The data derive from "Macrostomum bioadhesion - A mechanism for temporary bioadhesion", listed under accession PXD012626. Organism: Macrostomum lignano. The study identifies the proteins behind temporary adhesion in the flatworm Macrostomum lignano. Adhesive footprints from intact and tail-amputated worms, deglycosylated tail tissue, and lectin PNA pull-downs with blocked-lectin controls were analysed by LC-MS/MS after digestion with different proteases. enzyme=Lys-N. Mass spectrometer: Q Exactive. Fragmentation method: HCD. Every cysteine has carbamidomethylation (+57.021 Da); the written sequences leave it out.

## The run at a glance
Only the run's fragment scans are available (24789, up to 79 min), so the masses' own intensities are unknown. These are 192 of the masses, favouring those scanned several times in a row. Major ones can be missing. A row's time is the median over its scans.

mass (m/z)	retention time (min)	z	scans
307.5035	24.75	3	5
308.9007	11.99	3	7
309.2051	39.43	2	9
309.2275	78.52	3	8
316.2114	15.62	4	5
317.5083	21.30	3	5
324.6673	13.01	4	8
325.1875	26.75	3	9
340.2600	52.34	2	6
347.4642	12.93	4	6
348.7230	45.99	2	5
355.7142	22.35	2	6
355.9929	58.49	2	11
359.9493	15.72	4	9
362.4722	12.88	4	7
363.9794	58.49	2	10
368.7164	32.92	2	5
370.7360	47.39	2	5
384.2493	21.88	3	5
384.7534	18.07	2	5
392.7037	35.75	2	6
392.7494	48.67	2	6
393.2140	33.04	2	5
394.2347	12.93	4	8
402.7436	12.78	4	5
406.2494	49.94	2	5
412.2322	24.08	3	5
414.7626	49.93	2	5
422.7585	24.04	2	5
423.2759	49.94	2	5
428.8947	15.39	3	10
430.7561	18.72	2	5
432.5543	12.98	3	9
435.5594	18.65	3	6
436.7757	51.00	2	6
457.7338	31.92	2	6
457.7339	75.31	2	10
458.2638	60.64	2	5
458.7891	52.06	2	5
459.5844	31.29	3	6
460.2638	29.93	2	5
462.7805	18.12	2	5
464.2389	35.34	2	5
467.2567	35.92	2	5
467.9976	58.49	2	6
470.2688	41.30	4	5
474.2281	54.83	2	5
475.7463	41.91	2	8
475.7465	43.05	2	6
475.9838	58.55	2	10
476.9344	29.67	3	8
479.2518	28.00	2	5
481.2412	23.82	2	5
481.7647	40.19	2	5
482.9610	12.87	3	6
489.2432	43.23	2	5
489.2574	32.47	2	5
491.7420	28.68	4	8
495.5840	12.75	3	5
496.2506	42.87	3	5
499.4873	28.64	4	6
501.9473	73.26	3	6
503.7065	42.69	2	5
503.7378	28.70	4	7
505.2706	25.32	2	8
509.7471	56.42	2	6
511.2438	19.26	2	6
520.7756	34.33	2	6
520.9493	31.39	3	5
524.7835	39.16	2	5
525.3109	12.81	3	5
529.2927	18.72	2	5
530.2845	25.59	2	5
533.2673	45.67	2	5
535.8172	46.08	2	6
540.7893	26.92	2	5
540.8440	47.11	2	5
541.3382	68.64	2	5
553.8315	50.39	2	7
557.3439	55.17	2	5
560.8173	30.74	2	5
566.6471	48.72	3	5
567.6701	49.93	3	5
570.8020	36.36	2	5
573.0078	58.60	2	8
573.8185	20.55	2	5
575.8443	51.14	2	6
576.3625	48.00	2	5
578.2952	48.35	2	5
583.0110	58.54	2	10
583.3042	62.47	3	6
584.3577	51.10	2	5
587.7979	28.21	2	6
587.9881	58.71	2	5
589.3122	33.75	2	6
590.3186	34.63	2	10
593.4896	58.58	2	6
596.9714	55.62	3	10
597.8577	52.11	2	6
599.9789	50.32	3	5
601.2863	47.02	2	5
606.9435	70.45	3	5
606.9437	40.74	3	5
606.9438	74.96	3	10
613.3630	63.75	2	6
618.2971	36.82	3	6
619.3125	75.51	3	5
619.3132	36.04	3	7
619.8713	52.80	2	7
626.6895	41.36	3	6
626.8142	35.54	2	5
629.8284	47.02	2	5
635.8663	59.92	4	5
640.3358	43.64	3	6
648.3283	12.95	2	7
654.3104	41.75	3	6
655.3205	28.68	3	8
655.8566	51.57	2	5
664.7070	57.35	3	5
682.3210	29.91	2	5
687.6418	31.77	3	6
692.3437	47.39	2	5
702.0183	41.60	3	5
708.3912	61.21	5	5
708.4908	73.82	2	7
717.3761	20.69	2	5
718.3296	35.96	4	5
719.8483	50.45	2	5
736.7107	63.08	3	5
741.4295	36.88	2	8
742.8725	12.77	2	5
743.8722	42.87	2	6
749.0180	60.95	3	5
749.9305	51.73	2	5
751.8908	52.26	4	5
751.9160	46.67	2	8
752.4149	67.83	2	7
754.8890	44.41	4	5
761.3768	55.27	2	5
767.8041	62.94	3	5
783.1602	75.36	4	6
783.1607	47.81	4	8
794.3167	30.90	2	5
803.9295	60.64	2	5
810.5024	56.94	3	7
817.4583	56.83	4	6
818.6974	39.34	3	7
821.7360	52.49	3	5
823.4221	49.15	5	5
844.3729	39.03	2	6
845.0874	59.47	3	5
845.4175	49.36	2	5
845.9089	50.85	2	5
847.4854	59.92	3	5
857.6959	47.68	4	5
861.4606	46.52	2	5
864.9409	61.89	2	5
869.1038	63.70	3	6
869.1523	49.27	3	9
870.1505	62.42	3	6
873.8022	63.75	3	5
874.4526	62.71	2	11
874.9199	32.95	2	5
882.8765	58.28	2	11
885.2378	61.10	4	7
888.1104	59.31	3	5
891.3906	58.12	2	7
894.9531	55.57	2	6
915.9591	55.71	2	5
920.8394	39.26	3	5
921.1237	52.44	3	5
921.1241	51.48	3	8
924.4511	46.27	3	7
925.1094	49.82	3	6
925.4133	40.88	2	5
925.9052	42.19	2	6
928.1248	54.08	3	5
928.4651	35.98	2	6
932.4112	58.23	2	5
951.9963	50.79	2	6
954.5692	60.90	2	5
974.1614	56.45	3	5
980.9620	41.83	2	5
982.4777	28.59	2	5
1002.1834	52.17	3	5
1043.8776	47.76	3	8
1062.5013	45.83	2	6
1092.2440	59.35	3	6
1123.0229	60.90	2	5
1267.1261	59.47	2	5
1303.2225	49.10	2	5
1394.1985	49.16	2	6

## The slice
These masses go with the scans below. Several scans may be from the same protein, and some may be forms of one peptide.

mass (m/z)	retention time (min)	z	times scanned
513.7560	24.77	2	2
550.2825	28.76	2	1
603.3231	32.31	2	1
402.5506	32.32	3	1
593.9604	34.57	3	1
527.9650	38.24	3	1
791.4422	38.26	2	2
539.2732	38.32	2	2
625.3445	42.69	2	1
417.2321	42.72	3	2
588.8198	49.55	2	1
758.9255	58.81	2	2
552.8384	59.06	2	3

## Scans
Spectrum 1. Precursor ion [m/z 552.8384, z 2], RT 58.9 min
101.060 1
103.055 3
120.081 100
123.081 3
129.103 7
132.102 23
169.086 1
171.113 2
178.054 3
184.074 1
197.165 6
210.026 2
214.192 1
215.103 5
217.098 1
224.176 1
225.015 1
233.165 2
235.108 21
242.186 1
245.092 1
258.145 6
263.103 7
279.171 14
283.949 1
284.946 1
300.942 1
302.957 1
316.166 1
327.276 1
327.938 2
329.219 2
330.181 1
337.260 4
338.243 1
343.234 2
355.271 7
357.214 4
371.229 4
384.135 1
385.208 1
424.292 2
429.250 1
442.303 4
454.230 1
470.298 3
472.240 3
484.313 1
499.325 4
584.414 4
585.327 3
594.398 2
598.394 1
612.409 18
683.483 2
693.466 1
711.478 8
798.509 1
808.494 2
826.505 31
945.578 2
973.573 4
Annotated peaks:
132.102	y1+
279.171	y2+
242.186	b2+
355.271	b3+
442.303	b4+
499.325	b5+
612.409	b6+
711.478	b7+
826.505	b8+
973.573	b9+
224.176	b2-H2O+
337.260	b3-H2O+
338.243	b3-NH3+
424.292	b4-H2O+
594.398	b6-H2O+
693.466	b7-H2O+
808.494	b8-H2O+
214.192	a2+
327.276	a3+
584.414	a6+
683.483	a7+
798.509	a8+
945.578	a9+
171.113	int GL
215.103	int VD
235.108	int DF-CO
258.145	int LSG
263.103	int DF
357.214	int SGLV
371.229	int LLSG
385.208	int GLVD
120.081	immonium F
Peptide call: KLLSGLVDFL
Probability correct: 99%
Competing matches: none in contention
From: Glutathione transferase (BOX15_Mlig021791g1, A0A267GZD7)

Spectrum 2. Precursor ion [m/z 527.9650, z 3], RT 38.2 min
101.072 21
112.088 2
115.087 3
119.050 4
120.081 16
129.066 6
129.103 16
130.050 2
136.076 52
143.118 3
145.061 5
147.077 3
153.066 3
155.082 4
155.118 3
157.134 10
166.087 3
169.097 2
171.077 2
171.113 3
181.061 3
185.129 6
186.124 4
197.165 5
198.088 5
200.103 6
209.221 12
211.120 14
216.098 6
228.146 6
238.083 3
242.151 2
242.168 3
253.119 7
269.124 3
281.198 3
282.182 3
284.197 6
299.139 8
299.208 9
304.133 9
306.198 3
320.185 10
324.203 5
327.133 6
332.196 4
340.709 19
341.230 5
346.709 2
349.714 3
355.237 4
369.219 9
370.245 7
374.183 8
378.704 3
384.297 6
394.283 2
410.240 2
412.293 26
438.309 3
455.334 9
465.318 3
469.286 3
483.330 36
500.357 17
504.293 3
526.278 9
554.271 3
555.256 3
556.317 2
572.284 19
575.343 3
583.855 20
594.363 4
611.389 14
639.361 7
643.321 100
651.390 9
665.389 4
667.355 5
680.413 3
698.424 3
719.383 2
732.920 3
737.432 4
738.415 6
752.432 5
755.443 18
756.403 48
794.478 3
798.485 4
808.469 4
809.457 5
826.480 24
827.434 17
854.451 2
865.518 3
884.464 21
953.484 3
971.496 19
Annotated peaks:
253.119	y2+
572.284	y4+
643.321	y5+
756.403	y6+
378.704	y6++
827.434	y7+
884.464	y8+
971.496	y9+
186.124	b2+
299.208	b3+
412.293	b4+
483.330	b5+
242.168	b5++
611.389	b6+
306.198	b6++
698.424	b7+
349.714	b7++
755.443	b8+
826.480	b9+
583.855	b12++
665.389	b13++
554.271	y4-H2O+
555.256	y4-NH3+
953.484	y9-H2O+
169.097	b2-NH3+
281.198	b3-H2O+
282.182	b3-NH3+
394.283	b4-H2O+
465.318	b5-H2O+
594.363	b6-NH3+
680.413	b7-H2O+
340.709	b7-H2O++
737.432	b8-H2O+
738.415	b8-NH3+
369.219	b8-H2O++
808.469	b9-H2O+
809.457	b9-NH3+
575.343	b12-NH3++
384.297	a4+
455.334	a5+
798.485	a9+
129.066	int GA
143.118	int GL-CO
145.061	int SG
157.134	int LA-CO
171.113	int GL
185.129	int LA
198.088	int QS-H2O
200.103	int AQ
216.098	int QS
228.146	int AR
242.151	int GAI
284.197	int GLL
299.139	int YY-CO
327.133	int YY
341.230	int IAR
355.237	int GLLA
504.293	int IARY
101.072	immonium Q
112.088	immonium R-NH3
136.076	immonium Y
Peptide call: KGLLAQSGAIARYYA
Probability correct: 99%
Competing matches: none in contention
From: Glutathione transferase (BOX15_Mlig021791g1, A0A267GZD7)

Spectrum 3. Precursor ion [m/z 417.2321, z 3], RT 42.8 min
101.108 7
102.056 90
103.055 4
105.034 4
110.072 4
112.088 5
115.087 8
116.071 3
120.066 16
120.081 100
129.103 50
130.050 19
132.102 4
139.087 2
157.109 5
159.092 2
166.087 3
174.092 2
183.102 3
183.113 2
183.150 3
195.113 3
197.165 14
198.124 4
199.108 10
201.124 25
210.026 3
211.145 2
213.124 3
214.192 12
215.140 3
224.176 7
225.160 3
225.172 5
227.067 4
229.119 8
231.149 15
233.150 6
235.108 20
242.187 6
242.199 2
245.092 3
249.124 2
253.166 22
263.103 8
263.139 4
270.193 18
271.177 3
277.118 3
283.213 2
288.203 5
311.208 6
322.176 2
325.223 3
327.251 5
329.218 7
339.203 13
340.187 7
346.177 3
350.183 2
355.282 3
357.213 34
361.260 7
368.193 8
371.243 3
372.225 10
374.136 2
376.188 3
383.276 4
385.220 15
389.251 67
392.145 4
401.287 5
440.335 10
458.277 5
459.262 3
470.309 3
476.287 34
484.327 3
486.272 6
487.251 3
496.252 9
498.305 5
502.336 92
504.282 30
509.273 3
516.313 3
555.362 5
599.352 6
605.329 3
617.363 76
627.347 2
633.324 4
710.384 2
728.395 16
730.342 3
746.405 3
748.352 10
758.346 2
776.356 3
Annotated peaks:
120.066	y1+
233.150	y2+
389.251	y3+
502.336	y4+
617.363	y5+
746.405	y6+
242.187	b2+
357.213	b3+
504.282	b4+
633.324	b5+
748.352	b6+
509.273	b8++
102.056	y1-H2O+
215.140	y2-H2O+
371.243	y3-H2O+
372.225	y3-NH3+
484.327	y4-H2O+
599.352	y5-H2O+
728.395	y6-H2O+
224.176	b2-H2O+
225.160	b2-NH3+
339.203	b3-H2O+
340.187	b3-NH3+
486.272	b4-H2O+
487.251	b4-NH3+
730.342	b6-H2O+
101.108	a1+
214.192	a2+
329.218	a3+
476.287	a4+
605.329	a5+
201.124	int ID-CO
229.119	int ID
235.108	int DF-CO
242.199	int IR-CO
249.124	int FE-CO
263.103	int DF
270.193	int IR
277.118	int FE
374.136	int DFE-H2O
376.188	int IDF
383.276	int IRL
385.220	int DIR
392.145	int DFE
498.305	int DIRL
112.088	immonium R-NH3
120.081	immonium F
Peptide call: KIDFEDIRLT
Probability correct: 99%
Competing matches: none in contention
From: Glutathione transferase (BOX15_Mlig021791g1, A0A267GZD7)

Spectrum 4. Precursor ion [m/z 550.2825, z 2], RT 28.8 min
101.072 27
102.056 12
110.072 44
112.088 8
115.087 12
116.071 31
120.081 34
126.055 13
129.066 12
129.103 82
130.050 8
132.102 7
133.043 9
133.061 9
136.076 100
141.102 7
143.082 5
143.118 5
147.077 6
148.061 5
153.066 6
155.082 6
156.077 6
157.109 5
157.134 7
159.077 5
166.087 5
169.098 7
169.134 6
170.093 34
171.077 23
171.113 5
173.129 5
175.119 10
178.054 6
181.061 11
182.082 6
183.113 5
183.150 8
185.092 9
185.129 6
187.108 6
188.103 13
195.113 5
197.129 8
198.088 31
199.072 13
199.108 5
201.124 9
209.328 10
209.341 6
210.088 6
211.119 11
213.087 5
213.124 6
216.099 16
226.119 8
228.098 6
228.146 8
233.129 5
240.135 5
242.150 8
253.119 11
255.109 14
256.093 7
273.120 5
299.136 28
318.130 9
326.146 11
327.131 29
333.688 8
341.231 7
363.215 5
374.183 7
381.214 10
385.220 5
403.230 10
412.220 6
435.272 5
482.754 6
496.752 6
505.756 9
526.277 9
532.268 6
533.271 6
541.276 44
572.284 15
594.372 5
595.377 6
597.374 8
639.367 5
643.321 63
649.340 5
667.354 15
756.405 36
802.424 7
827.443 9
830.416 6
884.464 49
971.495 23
Compared with scan 2, this peptide measures about 482.32 Da lighter. The peaks in common include that scan's y2+, y4+, y5+, y6+, y7+, y8+ and y9+. Moved by the same mass: scan 2's b7+ to 216.099 (b2+ here), b8+ to 273.120 (b3+ here).
Annotated peaks:
253.119	y2+
572.284	y4+
643.321	y5+
756.405	y6+
827.443	y7+
884.464	y8+
971.495	y9+
216.099	b2+
273.120	b3+
505.756	b9++
198.088	b2-H2O+
199.072	b2-NH3+
255.109	b3-H2O+
256.093	b3-NH3+
326.146	b4-H2O+
327.131	b4-NH3+
667.354	b7-NH3+
333.688	b7-H2O++
830.416	b8-NH3+
496.752	b9-H2O++
101.072	a1+
188.103	a2+
541.276	precursor-H2O++
129.066	int GA
157.134	int AI-CO
185.129	int AI
228.146	int AR
242.150	int GAI
341.231	int IAR
112.088	immonium R-NH3
136.076	immonium Y
Peptide call: QSGAIARYYA
Probability correct: 99%
Competing matches: none in contention
From: Glutathione transferase (BOX15_Mlig021791g1, A0A267GZD7)

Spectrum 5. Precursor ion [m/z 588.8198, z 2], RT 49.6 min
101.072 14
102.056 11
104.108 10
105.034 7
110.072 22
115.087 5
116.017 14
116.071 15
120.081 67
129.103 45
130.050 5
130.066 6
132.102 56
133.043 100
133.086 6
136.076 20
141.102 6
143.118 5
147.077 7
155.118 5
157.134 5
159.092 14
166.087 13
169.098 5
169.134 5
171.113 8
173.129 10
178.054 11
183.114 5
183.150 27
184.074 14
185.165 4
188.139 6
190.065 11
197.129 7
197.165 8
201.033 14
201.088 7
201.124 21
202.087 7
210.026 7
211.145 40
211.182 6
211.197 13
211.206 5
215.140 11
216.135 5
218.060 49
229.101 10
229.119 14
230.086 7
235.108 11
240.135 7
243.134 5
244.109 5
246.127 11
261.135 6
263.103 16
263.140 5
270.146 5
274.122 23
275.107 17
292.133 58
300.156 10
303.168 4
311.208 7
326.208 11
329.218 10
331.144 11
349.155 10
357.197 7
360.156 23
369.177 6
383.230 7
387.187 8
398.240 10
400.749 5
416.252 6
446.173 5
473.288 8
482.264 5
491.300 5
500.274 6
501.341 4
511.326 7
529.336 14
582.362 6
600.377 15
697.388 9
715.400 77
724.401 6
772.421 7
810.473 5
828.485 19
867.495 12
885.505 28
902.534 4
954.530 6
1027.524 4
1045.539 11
Annotated peaks:
132.102	y1+
292.133	y2+
349.155	y3+
216.135	b2+
329.218	b3+
416.252	b4+
529.336	b5+
600.377	b6+
715.400	b7+
828.485	b8+
885.505	b9+
1045.539	b10+
274.122	y2-H2O+
331.144	y3-H2O+
311.208	b3-H2O+
398.240	b4-H2O+
511.326	b5-H2O+
582.362	b6-H2O+
697.388	b7-H2O+
810.473	b8-H2O+
867.495	b9-H2O+
1027.524	b10-H2O+
188.139	a2+
501.341	a5+
300.156	int LAD
387.187	int SLAD
446.173	int DLGC
133.043	immonium C(cam)
Peptide call: KSLSLADLGCL
Probability correct: 99%
Competing matches: none in contention
From: Glutathione transferase (BOX15_Mlig021791g1, A0A267GZD7)

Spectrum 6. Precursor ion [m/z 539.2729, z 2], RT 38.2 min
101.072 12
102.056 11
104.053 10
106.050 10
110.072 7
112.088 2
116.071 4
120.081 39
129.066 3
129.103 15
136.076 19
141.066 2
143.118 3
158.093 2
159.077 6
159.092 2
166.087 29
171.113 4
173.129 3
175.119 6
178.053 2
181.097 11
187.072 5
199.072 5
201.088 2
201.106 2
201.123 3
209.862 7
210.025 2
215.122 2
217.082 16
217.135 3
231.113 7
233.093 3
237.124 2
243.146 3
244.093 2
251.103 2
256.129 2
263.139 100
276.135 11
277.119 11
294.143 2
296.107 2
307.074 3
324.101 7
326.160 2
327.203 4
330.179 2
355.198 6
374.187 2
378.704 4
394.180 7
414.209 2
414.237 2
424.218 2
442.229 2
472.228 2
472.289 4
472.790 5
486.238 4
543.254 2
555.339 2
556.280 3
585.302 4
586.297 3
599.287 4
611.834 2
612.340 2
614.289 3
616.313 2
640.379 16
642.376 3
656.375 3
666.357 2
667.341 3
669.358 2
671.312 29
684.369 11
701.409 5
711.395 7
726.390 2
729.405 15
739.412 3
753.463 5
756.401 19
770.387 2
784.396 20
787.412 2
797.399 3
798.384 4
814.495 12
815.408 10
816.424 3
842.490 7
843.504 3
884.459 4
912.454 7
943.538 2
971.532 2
Annotated peaks:
166.087	y1+
263.139	y2+
394.180	y3+
243.146	b2+
330.179	b3+
585.302	b6+
684.369	b7+
815.408	b8+
912.454	b9+
256.129	b5-NH3++
666.357	b7-H2O+
667.341	b7-NH3+
797.399	b8-H2O+
798.384	b8-NH3+
656.375	a7+
787.412	a8+
355.198	int PTGV
486.238	int PTGVM
104.053	immonium M
120.081	immonium F
Peptide call: KNSPTGVMPF
Probability correct: 99%
Competing matches: none in contention
From: Glutathione transferase (BOX15_Mlig021791g1, A0A267GZD7)

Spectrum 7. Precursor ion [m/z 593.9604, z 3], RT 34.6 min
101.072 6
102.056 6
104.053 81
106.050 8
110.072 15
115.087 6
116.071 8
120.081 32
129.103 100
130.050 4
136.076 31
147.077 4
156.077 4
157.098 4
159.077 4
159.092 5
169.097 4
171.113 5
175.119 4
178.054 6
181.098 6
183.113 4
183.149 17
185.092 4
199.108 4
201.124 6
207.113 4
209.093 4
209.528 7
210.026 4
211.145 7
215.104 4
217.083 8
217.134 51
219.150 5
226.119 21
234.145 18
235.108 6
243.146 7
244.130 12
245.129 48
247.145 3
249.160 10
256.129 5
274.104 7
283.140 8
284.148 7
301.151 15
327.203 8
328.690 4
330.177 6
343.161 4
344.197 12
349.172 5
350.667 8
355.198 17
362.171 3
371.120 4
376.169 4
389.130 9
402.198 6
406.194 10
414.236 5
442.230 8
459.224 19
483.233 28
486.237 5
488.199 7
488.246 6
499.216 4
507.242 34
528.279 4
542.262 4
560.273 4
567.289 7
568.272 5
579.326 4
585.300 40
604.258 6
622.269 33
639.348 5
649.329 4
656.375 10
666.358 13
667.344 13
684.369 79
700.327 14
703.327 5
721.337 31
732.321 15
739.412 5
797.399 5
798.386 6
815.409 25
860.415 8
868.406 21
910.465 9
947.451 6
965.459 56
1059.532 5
Relative to scan 6, this peptide measures about 702.33 Da heavier. Recurring here: that scan's b2+, b3+, b6+, b7+ and b8+. Moved by the same mass: scan 6's y1+ to 868.406 (y8+ here), y2+ to 965.459 (y9+ here).
Annotated peaks:
106.050	y1+
234.145	y2+
349.172	y3+
406.194	y4+
507.242	y5+
622.269	y6+
721.337	y7+
868.406	y8+
965.459	y9+
483.233	y9++
243.146	b2+
330.177	b3+
528.279	b5+
585.300	b6+
684.369	b7+
815.409	b8+
1059.532	b10+
604.258	y6-H2O+
703.327	y7-H2O+
947.451	y9-H2O+
226.119	b2-NH3+
256.129	b5-NH3++
567.289	b6-H2O+
568.272	b6-NH3+
284.148	b6-H2O++
666.358	b7-H2O+
667.344	b7-NH3+
797.399	b8-H2O+
798.386	b8-NH3+
656.375	a7+
129.103	int GV-CO
157.098	int GV
159.077	int TG
171.113	int PT-CO
181.098	int PT-H2O
185.092	int SP
199.108	int PT
215.104	int VD
217.083	int DT
217.134	int PF-CO
219.150	int FV-CO
244.130	int DK
245.129	int PF
247.145	int FV
274.104	int DTG
301.151	int GDK
343.161	int SPTG
344.197	int PFV
355.198	int PTGV
362.171	int FVD
376.169	int MPF
389.130	int DTGD
402.198	int TGDK
459.224	int PFVD
486.237	int PTGVM
560.273	int PFVDT
104.053	immonium M
120.081	immonium F
Peptide call: KNSPTGVMPFVDTGDKS
Probability correct: 99%
Competing matches: none in contention
From: Glutathione transferase (BOX15_Mlig021791g1, A0A267GZD7)

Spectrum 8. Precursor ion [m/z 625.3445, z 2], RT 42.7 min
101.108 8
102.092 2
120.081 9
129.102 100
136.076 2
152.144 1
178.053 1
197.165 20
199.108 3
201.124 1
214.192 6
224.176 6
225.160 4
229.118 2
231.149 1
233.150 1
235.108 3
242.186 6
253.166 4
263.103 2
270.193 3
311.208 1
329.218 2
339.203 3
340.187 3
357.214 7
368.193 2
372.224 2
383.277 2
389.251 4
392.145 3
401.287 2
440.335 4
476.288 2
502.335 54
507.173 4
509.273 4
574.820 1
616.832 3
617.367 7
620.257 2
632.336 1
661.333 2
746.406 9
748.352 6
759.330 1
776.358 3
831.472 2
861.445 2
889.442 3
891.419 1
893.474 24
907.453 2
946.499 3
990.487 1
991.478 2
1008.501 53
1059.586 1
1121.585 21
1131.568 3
Same neutral mass as scan 3, at another charge and at about the same time. Shared peaks include that scan's b3+, b6+, b8++, y2+, y3+, y4+, y5+ and y6+.
Annotated peaks:
233.150	y2+
389.251	y3+
502.335	y4+
617.367	y5+
746.406	y6+
893.474	y7+
1008.501	y8+
1121.585	y9+
242.186	b2+
357.214	b3+
748.352	b6+
509.273	b8++
372.224	y3-NH3+
990.487	y8-H2O+
991.478	y8-NH3+
224.176	b2-H2O+
225.160	b2-NH3+
339.203	b3-H2O+
340.187	b3-NH3+
101.108	a1+
214.192	a2+
329.218	a3+
616.832	precursor-NH3++
201.124	int ID-CO
229.118	int ID
235.108	int DF-CO
263.103	int DF
270.193	int IR
383.277	int IRL
392.145	int DFE
507.173	int DFED
120.081	immonium F
Peptide call: KIDFEDIRLT
Probability correct: 99%
Competing matches: none in contention
From: Glutathione transferase (BOX15_Mlig021791g1, A0A267GZD7)

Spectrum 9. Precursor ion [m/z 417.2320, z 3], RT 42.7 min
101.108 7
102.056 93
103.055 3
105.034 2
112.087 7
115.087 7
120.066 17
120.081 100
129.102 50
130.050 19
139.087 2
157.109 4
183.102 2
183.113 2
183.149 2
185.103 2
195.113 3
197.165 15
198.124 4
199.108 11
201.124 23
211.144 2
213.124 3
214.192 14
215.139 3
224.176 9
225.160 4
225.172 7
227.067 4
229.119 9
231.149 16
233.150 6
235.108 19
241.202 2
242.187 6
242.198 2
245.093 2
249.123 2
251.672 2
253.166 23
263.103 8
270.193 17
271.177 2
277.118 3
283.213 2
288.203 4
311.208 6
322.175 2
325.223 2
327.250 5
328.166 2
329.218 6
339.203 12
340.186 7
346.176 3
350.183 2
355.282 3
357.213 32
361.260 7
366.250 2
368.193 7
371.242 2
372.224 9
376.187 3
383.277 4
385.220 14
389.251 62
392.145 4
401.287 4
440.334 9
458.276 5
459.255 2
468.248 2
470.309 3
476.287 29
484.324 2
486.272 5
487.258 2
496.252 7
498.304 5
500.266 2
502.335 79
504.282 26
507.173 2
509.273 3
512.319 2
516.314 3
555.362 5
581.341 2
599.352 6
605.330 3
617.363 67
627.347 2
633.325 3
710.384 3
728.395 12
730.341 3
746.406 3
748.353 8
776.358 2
The same neutral mass as scan 8, in a different charge state and at about the same time. Recurring here: that scan's b3+, b6+, b8++, y2+, y3+, y4+, y5+ and y6+.
Annotated peaks:
120.066	y1+
233.150	y2+
389.251	y3+
502.335	y4+
251.672	y4++
617.363	y5+
746.406	y6+
242.187	b2+
357.213	b3+
504.282	b4+
633.325	b5+
748.353	b6+
509.273	b8++
102.056	y1-H2O+
215.139	y2-H2O+
371.242	y3-H2O+
372.224	y3-NH3+
484.324	y4-H2O+
599.352	y5-H2O+
728.395	y6-H2O+
224.176	b2-H2O+
225.160	b2-NH3+
339.203	b3-H2O+
340.186	b3-NH3+
486.272	b4-H2O+
487.258	b4-NH3+
730.341	b6-H2O+
500.266	b8-H2O++
101.108	a1+
214.192	a2+
329.218	a3+
476.287	a4+
605.330	a5+
201.124	int ID-CO
229.119	int ID
235.108	int DF-CO
242.198	int IR-CO
249.123	int FE-CO
263.103	int DF
270.193	int IR
277.118	int FE
376.187	int IDF
383.277	int IRL
385.220	int DIR
392.145	int DFE
498.304	int DIRL
507.173	int DFED
112.087	immonium R-NH3
120.081	immonium F
Peptide call: KIDFEDIRLT
Probability correct: 99%
Competing matches: none in contention
From: Glutathione transferase (BOX15_Mlig021791g1, A0A267GZD7)

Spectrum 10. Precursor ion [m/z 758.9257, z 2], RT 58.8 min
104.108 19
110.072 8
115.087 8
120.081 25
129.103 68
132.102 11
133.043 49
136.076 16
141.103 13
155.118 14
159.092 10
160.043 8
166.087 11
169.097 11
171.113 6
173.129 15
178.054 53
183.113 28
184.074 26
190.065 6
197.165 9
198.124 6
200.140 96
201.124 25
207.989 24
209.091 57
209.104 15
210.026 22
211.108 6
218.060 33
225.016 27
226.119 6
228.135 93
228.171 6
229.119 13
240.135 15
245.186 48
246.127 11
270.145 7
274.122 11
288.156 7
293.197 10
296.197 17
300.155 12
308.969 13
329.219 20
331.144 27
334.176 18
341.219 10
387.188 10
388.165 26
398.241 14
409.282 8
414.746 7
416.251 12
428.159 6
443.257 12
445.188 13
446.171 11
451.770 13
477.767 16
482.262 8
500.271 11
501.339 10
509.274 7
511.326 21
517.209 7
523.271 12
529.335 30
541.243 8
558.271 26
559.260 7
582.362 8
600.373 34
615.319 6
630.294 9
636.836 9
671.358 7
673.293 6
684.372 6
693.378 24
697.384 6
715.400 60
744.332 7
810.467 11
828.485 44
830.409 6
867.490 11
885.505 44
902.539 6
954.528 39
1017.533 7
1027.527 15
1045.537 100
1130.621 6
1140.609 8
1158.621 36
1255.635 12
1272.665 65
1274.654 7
Against scan 5, the neutral mass is about 340.21 Da heavier. Shared peaks include that scan's b4+, b5+, b6+, b7+, b8+, b9+, b10+ and y1+.
Annotated peaks:
132.102	y1+
245.186	y2+
329.219	b3+
416.251	b4+
529.335	b5+
600.373	b6+
715.400	b7+
828.485	b8+
414.746	b8++
885.505	b9+
443.257	b9++
1045.537	b10+
523.271	b10++
1158.621	b11+
1272.665	b12+
636.836	b12++
693.378	b13++
341.219	y3-H2O+
615.319	y5-NH3+
198.124	b2-H2O+
398.241	b4-H2O+
511.326	b5-H2O+
582.362	b6-H2O+
697.384	b7-H2O+
810.467	b8-H2O+
867.490	b9-H2O+
1027.527	b10-H2O+
1140.609	b11-H2O+
1255.635	b12-NH3+
684.372	b13-H2O++
501.339	a5+
1130.621	a11+
270.145	int SLS-H2O
288.156	int SLS
300.155	int LAD
331.144	int LGC
387.188	int SLAD
388.165	int CLN
445.188	int GCLN
446.171	int DLGC
133.043	immonium C(cam)
Peptide call: KSLSLADLGCLNIL
Probability correct: 99%
Competing matches: none in contention
From: Glutathione transferase (BOX15_Mlig021791g1, A0A267GZD7)

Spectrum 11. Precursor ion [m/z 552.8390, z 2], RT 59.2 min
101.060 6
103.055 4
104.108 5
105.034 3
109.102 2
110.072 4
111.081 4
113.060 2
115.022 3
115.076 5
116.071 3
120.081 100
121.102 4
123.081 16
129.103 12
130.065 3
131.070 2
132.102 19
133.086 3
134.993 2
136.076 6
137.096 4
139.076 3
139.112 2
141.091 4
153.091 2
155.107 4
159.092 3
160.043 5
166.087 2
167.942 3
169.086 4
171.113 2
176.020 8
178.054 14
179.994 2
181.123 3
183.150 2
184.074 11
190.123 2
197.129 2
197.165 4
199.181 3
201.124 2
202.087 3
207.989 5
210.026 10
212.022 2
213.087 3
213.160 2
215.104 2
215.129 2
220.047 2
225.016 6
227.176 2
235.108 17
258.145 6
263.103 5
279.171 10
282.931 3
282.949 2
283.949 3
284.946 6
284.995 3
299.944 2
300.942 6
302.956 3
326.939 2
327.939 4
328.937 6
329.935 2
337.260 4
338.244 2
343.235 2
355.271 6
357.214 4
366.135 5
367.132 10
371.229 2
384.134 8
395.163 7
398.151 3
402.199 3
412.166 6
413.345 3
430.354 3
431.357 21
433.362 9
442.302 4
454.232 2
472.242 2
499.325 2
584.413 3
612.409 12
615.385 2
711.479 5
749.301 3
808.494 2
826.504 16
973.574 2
Same precursor as scan 1 and at about the same time. Recurring here: scan 1's b4+, b5+, b6+, b7+, b8+, b9+, y1+ and y2+.
Annotated peaks:
132.102	y1+
279.171	y2+
355.271	b3+
442.302	b4+
499.325	b5+
612.409	b6+
711.479	b7+
826.504	b8+
973.574	b9+
337.260	b3-H2O+
338.244	b3-NH3+
808.494	b8-H2O+
584.413	a6+
258.145	int LSG
357.214	int SGLV
371.229	int LLSG
120.081	immonium F
Peptide call: KLLSGLVDFL
Probability correct: 99%
Competing matches: none in contention
From: Glutathione transferase (BOX15_Mlig021791g1, A0A267GZD7)

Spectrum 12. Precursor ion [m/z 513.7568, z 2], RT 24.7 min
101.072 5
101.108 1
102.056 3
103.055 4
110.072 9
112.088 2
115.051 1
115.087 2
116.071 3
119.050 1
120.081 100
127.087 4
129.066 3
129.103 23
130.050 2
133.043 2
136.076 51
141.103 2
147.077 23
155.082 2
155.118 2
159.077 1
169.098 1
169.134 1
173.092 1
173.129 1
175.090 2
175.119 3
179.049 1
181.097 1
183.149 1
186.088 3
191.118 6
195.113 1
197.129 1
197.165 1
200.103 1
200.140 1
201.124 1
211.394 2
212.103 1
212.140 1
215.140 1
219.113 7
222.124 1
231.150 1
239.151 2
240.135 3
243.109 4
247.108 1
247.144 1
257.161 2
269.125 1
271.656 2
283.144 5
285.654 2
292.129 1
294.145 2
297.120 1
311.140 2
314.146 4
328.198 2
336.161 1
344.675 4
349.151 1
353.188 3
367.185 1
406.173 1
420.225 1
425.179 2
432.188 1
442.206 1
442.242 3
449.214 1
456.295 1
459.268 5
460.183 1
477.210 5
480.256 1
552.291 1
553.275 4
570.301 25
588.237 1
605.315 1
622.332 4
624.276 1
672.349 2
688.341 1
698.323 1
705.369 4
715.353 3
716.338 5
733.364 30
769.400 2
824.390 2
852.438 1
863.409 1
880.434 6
Annotated peaks:
147.077	y2+
294.145	y3+
257.161	b2+
328.198	b3+
442.242	b5+
570.301	b6+
285.654	b6++
733.364	b7+
367.185	b7++
880.434	b8+
129.066	y2-H2O+
239.151	b2-H2O+
240.135	b2-NH3+
552.291	b6-H2O+
553.275	b6-NH3+
715.353	b7-H2O+
716.338	b7-NH3+
863.409	b8-NH3+
101.108	a1+
705.369	a7+
852.438	a8+
115.051	int GG
186.088	int GQ
191.118	int FA-CO
200.103	int QA
219.113	int FA
243.109	int GGQ
283.144	int YF-CO
292.129	int QY
311.140	int YF
314.146	int QAGG
349.151	int GQY
406.173	int GGQY
101.072	immonium Q
120.081	immonium F
136.076	immonium Y
Peptide call: KQAGGQYFAG
Probability correct: 99%
Competing matches: none in contention
From: Glutathione transferase (BOX15_Mlig021791g1, A0A267GZD7)

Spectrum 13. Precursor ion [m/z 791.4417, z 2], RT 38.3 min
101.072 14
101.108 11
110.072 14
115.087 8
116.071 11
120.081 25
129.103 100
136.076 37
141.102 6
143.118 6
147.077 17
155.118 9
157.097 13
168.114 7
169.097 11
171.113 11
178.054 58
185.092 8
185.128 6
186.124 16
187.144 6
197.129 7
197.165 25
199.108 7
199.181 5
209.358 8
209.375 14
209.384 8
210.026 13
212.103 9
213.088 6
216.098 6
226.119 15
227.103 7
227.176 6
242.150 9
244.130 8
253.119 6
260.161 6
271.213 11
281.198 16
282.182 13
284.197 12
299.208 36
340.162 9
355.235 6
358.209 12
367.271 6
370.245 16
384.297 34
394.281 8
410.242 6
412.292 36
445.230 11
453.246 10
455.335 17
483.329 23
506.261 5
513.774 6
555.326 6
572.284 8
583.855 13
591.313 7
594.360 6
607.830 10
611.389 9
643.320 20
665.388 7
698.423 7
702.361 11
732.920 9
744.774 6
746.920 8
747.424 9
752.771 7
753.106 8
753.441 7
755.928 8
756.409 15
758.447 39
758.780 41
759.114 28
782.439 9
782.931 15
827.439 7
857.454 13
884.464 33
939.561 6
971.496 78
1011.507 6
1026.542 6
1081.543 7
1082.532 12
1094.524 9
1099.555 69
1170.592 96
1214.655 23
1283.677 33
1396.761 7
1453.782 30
The same neutral mass as scan 2, at another charge and at about the same time. The peaks in common include scan 2's b13++, y2+, y4+, y5+, y6+, y7+, y8+ and y9+.
Annotated peaks:
253.119	y2+
572.284	y4+
643.320	y5+
756.409	y6+
827.439	y7+
884.464	y8+
971.496	y9+
1099.555	y10+
1170.592	y11+
1283.677	y12+
1396.761	y13+
1453.782	y14+
186.124	b2+
299.208	b3+
412.292	b4+
483.329	b5+
611.389	b6+
698.423	b7+
939.561	b10+
583.855	b12++
665.388	b13++
746.920	b14++
1081.543	y10-H2O+
1082.532	y10-NH3+
168.114	b2-H2O+
169.097	b2-NH3+
281.198	b3-H2O+
282.182	b3-NH3+
394.281	b4-H2O+
594.360	b6-NH3+
101.108	a1+
271.213	a3+
384.297	a4+
455.335	a5+
782.439	precursor-H2O++
782.931	precursor-NH3++
143.118	int GL-CO
171.113	int GL
185.128	int LA
199.181	int LL-CO
216.098	int QS
227.176	int LL
242.150	int GAI
284.197	int GLL
355.235	int GLLA
101.072	immonium Q
136.076	immonium Y
747.424	b14++ M+1
Peptide call: KGLLAQSGAIARYYA
Probability correct: 99%
Competing matches: none in contention
From: Glutathione transferase (BOX15_Mlig021791g1, A0A267GZD7)

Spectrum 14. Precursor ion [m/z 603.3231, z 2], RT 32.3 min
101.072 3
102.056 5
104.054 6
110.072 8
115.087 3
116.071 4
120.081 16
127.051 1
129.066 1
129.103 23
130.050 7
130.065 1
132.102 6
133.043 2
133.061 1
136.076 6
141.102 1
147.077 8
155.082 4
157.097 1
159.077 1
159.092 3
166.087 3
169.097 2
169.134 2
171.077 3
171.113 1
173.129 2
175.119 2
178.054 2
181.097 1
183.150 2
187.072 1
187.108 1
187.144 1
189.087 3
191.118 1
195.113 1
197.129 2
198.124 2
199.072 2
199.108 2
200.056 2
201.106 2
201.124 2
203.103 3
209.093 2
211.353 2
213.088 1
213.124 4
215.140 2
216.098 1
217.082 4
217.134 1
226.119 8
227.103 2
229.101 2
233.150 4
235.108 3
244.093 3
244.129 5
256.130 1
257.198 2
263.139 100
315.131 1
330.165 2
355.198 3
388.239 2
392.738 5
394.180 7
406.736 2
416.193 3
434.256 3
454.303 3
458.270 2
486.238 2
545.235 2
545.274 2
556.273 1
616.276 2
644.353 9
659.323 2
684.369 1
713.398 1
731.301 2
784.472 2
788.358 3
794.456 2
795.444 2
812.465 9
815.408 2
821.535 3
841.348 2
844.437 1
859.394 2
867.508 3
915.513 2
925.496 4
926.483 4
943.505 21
Against scan 6, the neutral mass is about 128.10 Da heavier. Shared peaks include scan 6's y1+, y2+ and y3+. Shifted by that mass: that scan's b3+ to 458.270 (b4+ here), b6+ to 713.398 (b7+ here), b7+ to 812.465 (b8+ here), b8+ to 943.505 (b9+ here).
Annotated peaks:
166.087	y1+
263.139	y2+
394.180	y3+
257.198	b2+
458.270	b4+
713.398	b7+
812.465	b8+
406.736	b8++
943.505	b9+
794.456	b8-H2O+
795.444	b8-NH3+
925.496	b9-H2O+
926.483	b9-NH3+
784.472	a8+
915.513	a9+
129.103	int GV-CO
157.097	int GV
159.077	int TG
171.113	int PT-CO
181.097	int PT-H2O
199.108	int PT
201.106	int MP-CO
229.101	int MP
256.130	int PTG
355.198	int PTGV
486.238	int PTGVM
104.054	immonium M
120.081	immonium F
Peptide call: KKNSPTGVMPF
Probability correct: 99%
Competing matches: none in contention
From: Glutathione transferase (BOX15_Mlig021791g1, A0A267GZD7)

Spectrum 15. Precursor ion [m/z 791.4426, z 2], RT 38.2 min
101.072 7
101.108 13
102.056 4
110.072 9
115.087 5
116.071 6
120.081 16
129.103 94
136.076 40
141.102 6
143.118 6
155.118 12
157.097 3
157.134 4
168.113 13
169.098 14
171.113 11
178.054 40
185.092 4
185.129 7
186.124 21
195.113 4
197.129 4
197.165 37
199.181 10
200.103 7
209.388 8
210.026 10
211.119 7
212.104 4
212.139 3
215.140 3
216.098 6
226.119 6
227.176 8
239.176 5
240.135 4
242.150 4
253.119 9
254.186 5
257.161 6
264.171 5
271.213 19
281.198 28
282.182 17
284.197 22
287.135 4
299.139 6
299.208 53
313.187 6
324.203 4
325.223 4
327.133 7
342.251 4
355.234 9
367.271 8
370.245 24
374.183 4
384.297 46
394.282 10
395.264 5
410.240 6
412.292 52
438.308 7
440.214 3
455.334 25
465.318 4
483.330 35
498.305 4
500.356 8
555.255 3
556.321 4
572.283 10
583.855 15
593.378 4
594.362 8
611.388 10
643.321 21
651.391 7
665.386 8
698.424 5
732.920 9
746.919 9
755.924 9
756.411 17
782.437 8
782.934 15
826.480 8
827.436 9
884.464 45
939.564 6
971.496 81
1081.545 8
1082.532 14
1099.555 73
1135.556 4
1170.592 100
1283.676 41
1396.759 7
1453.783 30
The same precursor as scan 13 and at about the same time. The peaks in common include that scan's y7+, y8+, y9+, y10+, y11+, y12+, y13+ and y14+.
Annotated peaks:
253.119	y2+
572.283	y4+
643.321	y5+
756.411	y6+
827.436	y7+
884.464	y8+
971.496	y9+
1099.555	y10+
1170.592	y11+
1283.676	y12+
1396.759	y13+
1453.783	y14+
186.124	b2+
299.208	b3+
412.292	b4+
483.330	b5+
611.388	b6+
698.424	b7+
826.480	b9+
939.564	b10+
583.855	b12++
665.386	b13++
746.919	b14++
555.255	y4-NH3+
1081.545	y10-H2O+
1082.532	y10-NH3+
168.113	b2-H2O+
169.098	b2-NH3+
281.198	b3-H2O+
282.182	b3-NH3+
394.282	b4-H2O+
395.264	b4-NH3+
465.318	b5-H2O+
593.378	b6-H2O+
594.362	b6-NH3+
101.108	a1+
271.213	a3+
384.297	a4+
455.334	a5+
782.437	precursor-H2O++
782.934	precursor-NH3++
143.118	int GL-CO
157.134	int LA-CO
171.113	int GL
185.129	int LA
199.181	int LL-CO
200.103	int AQ
216.098	int QS
227.176	int LL
242.150	int GAI
284.197	int GLL
287.135	int AQS
299.139	int YY-CO
313.187	int LAQ
327.133	int YY
355.234	int GLLA
101.072	immonium Q
136.076	immonium Y
Peptide call: KGLLAQSGAIARYYA
Probability correct: 99%
Competing matches: none in contention
From: Glutathione transferase (BOX15_Mlig021791g1, A0A267GZD7)

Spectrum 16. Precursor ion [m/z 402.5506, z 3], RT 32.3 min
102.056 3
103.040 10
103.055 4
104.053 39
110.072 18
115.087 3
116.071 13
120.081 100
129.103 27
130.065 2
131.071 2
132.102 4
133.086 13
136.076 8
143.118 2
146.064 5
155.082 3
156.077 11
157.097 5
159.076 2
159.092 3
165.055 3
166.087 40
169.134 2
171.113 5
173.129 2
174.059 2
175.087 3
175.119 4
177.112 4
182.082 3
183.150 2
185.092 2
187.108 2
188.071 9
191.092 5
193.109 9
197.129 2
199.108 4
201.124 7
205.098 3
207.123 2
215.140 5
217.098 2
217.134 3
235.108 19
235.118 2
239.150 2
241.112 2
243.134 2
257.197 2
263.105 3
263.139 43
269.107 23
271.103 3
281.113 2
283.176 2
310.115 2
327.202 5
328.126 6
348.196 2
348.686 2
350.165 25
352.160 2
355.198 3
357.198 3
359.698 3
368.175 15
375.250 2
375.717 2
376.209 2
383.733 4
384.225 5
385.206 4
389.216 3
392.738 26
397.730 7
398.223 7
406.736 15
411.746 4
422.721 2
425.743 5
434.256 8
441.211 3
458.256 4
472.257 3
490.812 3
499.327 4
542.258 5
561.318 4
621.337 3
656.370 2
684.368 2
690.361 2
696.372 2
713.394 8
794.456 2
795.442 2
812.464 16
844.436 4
The same neutral mass as scan 14, at another charge and at about the same time. Recurring here: that scan's b2+, b7+, b8+, b8++, y1+ and y2+.
Annotated peaks:
166.087	y1+
263.139	y2+
257.197	b2+
129.103	b2++
656.370	b6+
713.394	b7+
357.198	b7++
812.464	b8+
406.736	b8++
472.257	b9++
696.372	b7-NH3+
348.196	b7-H2O++
348.686	b7-NH3++
794.456	b8-H2O+
795.442	b8-NH3+
397.730	b8-H2O++
398.223	b8-NH3++
157.097	int GV
159.076	int TG
171.113	int PT-CO
185.092	int SP
199.108	int PT
355.198	int PTGV
104.053	immonium M
120.081	immonium F
Peptide call: KKNSPTGVMPF
Probability correct: 99%
Competing matches: none in contention
From: Glutathione transferase (BOX15_Mlig021791g1, A0A267GZD7)

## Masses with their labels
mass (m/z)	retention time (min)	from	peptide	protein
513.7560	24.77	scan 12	KQAGGQYFAG	Glutathione transferase (A0A267GZD7)
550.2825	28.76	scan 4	QSGAIARYYA	Glutathione transferase (A0A267GZD7)
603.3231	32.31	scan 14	KKNSPTGVMPF	Glutathione transferase (A0A267GZD7)
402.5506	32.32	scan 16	KKNSPTGVMPF	Glutathione transferase (A0A267GZD7)
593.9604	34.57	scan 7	KNSPTGVMPFVDTGDKS	Glutathione transferase (A0A267GZD7)
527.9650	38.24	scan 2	KGLLAQSGAIARYYA	Glutathione transferase (A0A267GZD7)
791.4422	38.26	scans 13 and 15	KGLLAQSGAIARYYA	Glutathione transferase (A0A267GZD7)
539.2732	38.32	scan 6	KNSPTGVMPF	Glutathione transferase (A0A267GZD7)
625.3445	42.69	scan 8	KIDFEDIRLT	Glutathione transferase (A0A267GZD7)
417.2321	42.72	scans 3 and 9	KIDFEDIRLT	Glutathione transferase (A0A267GZD7)
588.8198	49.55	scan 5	KSLSLADLGCL	Glutathione transferase (A0A267GZD7)
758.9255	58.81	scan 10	KSLSLADLGCLNIL	Glutathione transferase (A0A267GZD7)
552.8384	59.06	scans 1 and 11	KLLSGLVDFL	Glutathione transferase (A0A267GZD7)

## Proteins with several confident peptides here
- Scans 1, 2, 3, 4, 5, 6, 7, 8, 9, 10, 11, 12, 13, 14, 15 and 16: 10 peptides of Glutathione transferase (BOX15_Mlig021791g1, A0A267GZD7). These scans cover residues 28-37, 45-77 and 132-165 of its 207 residues.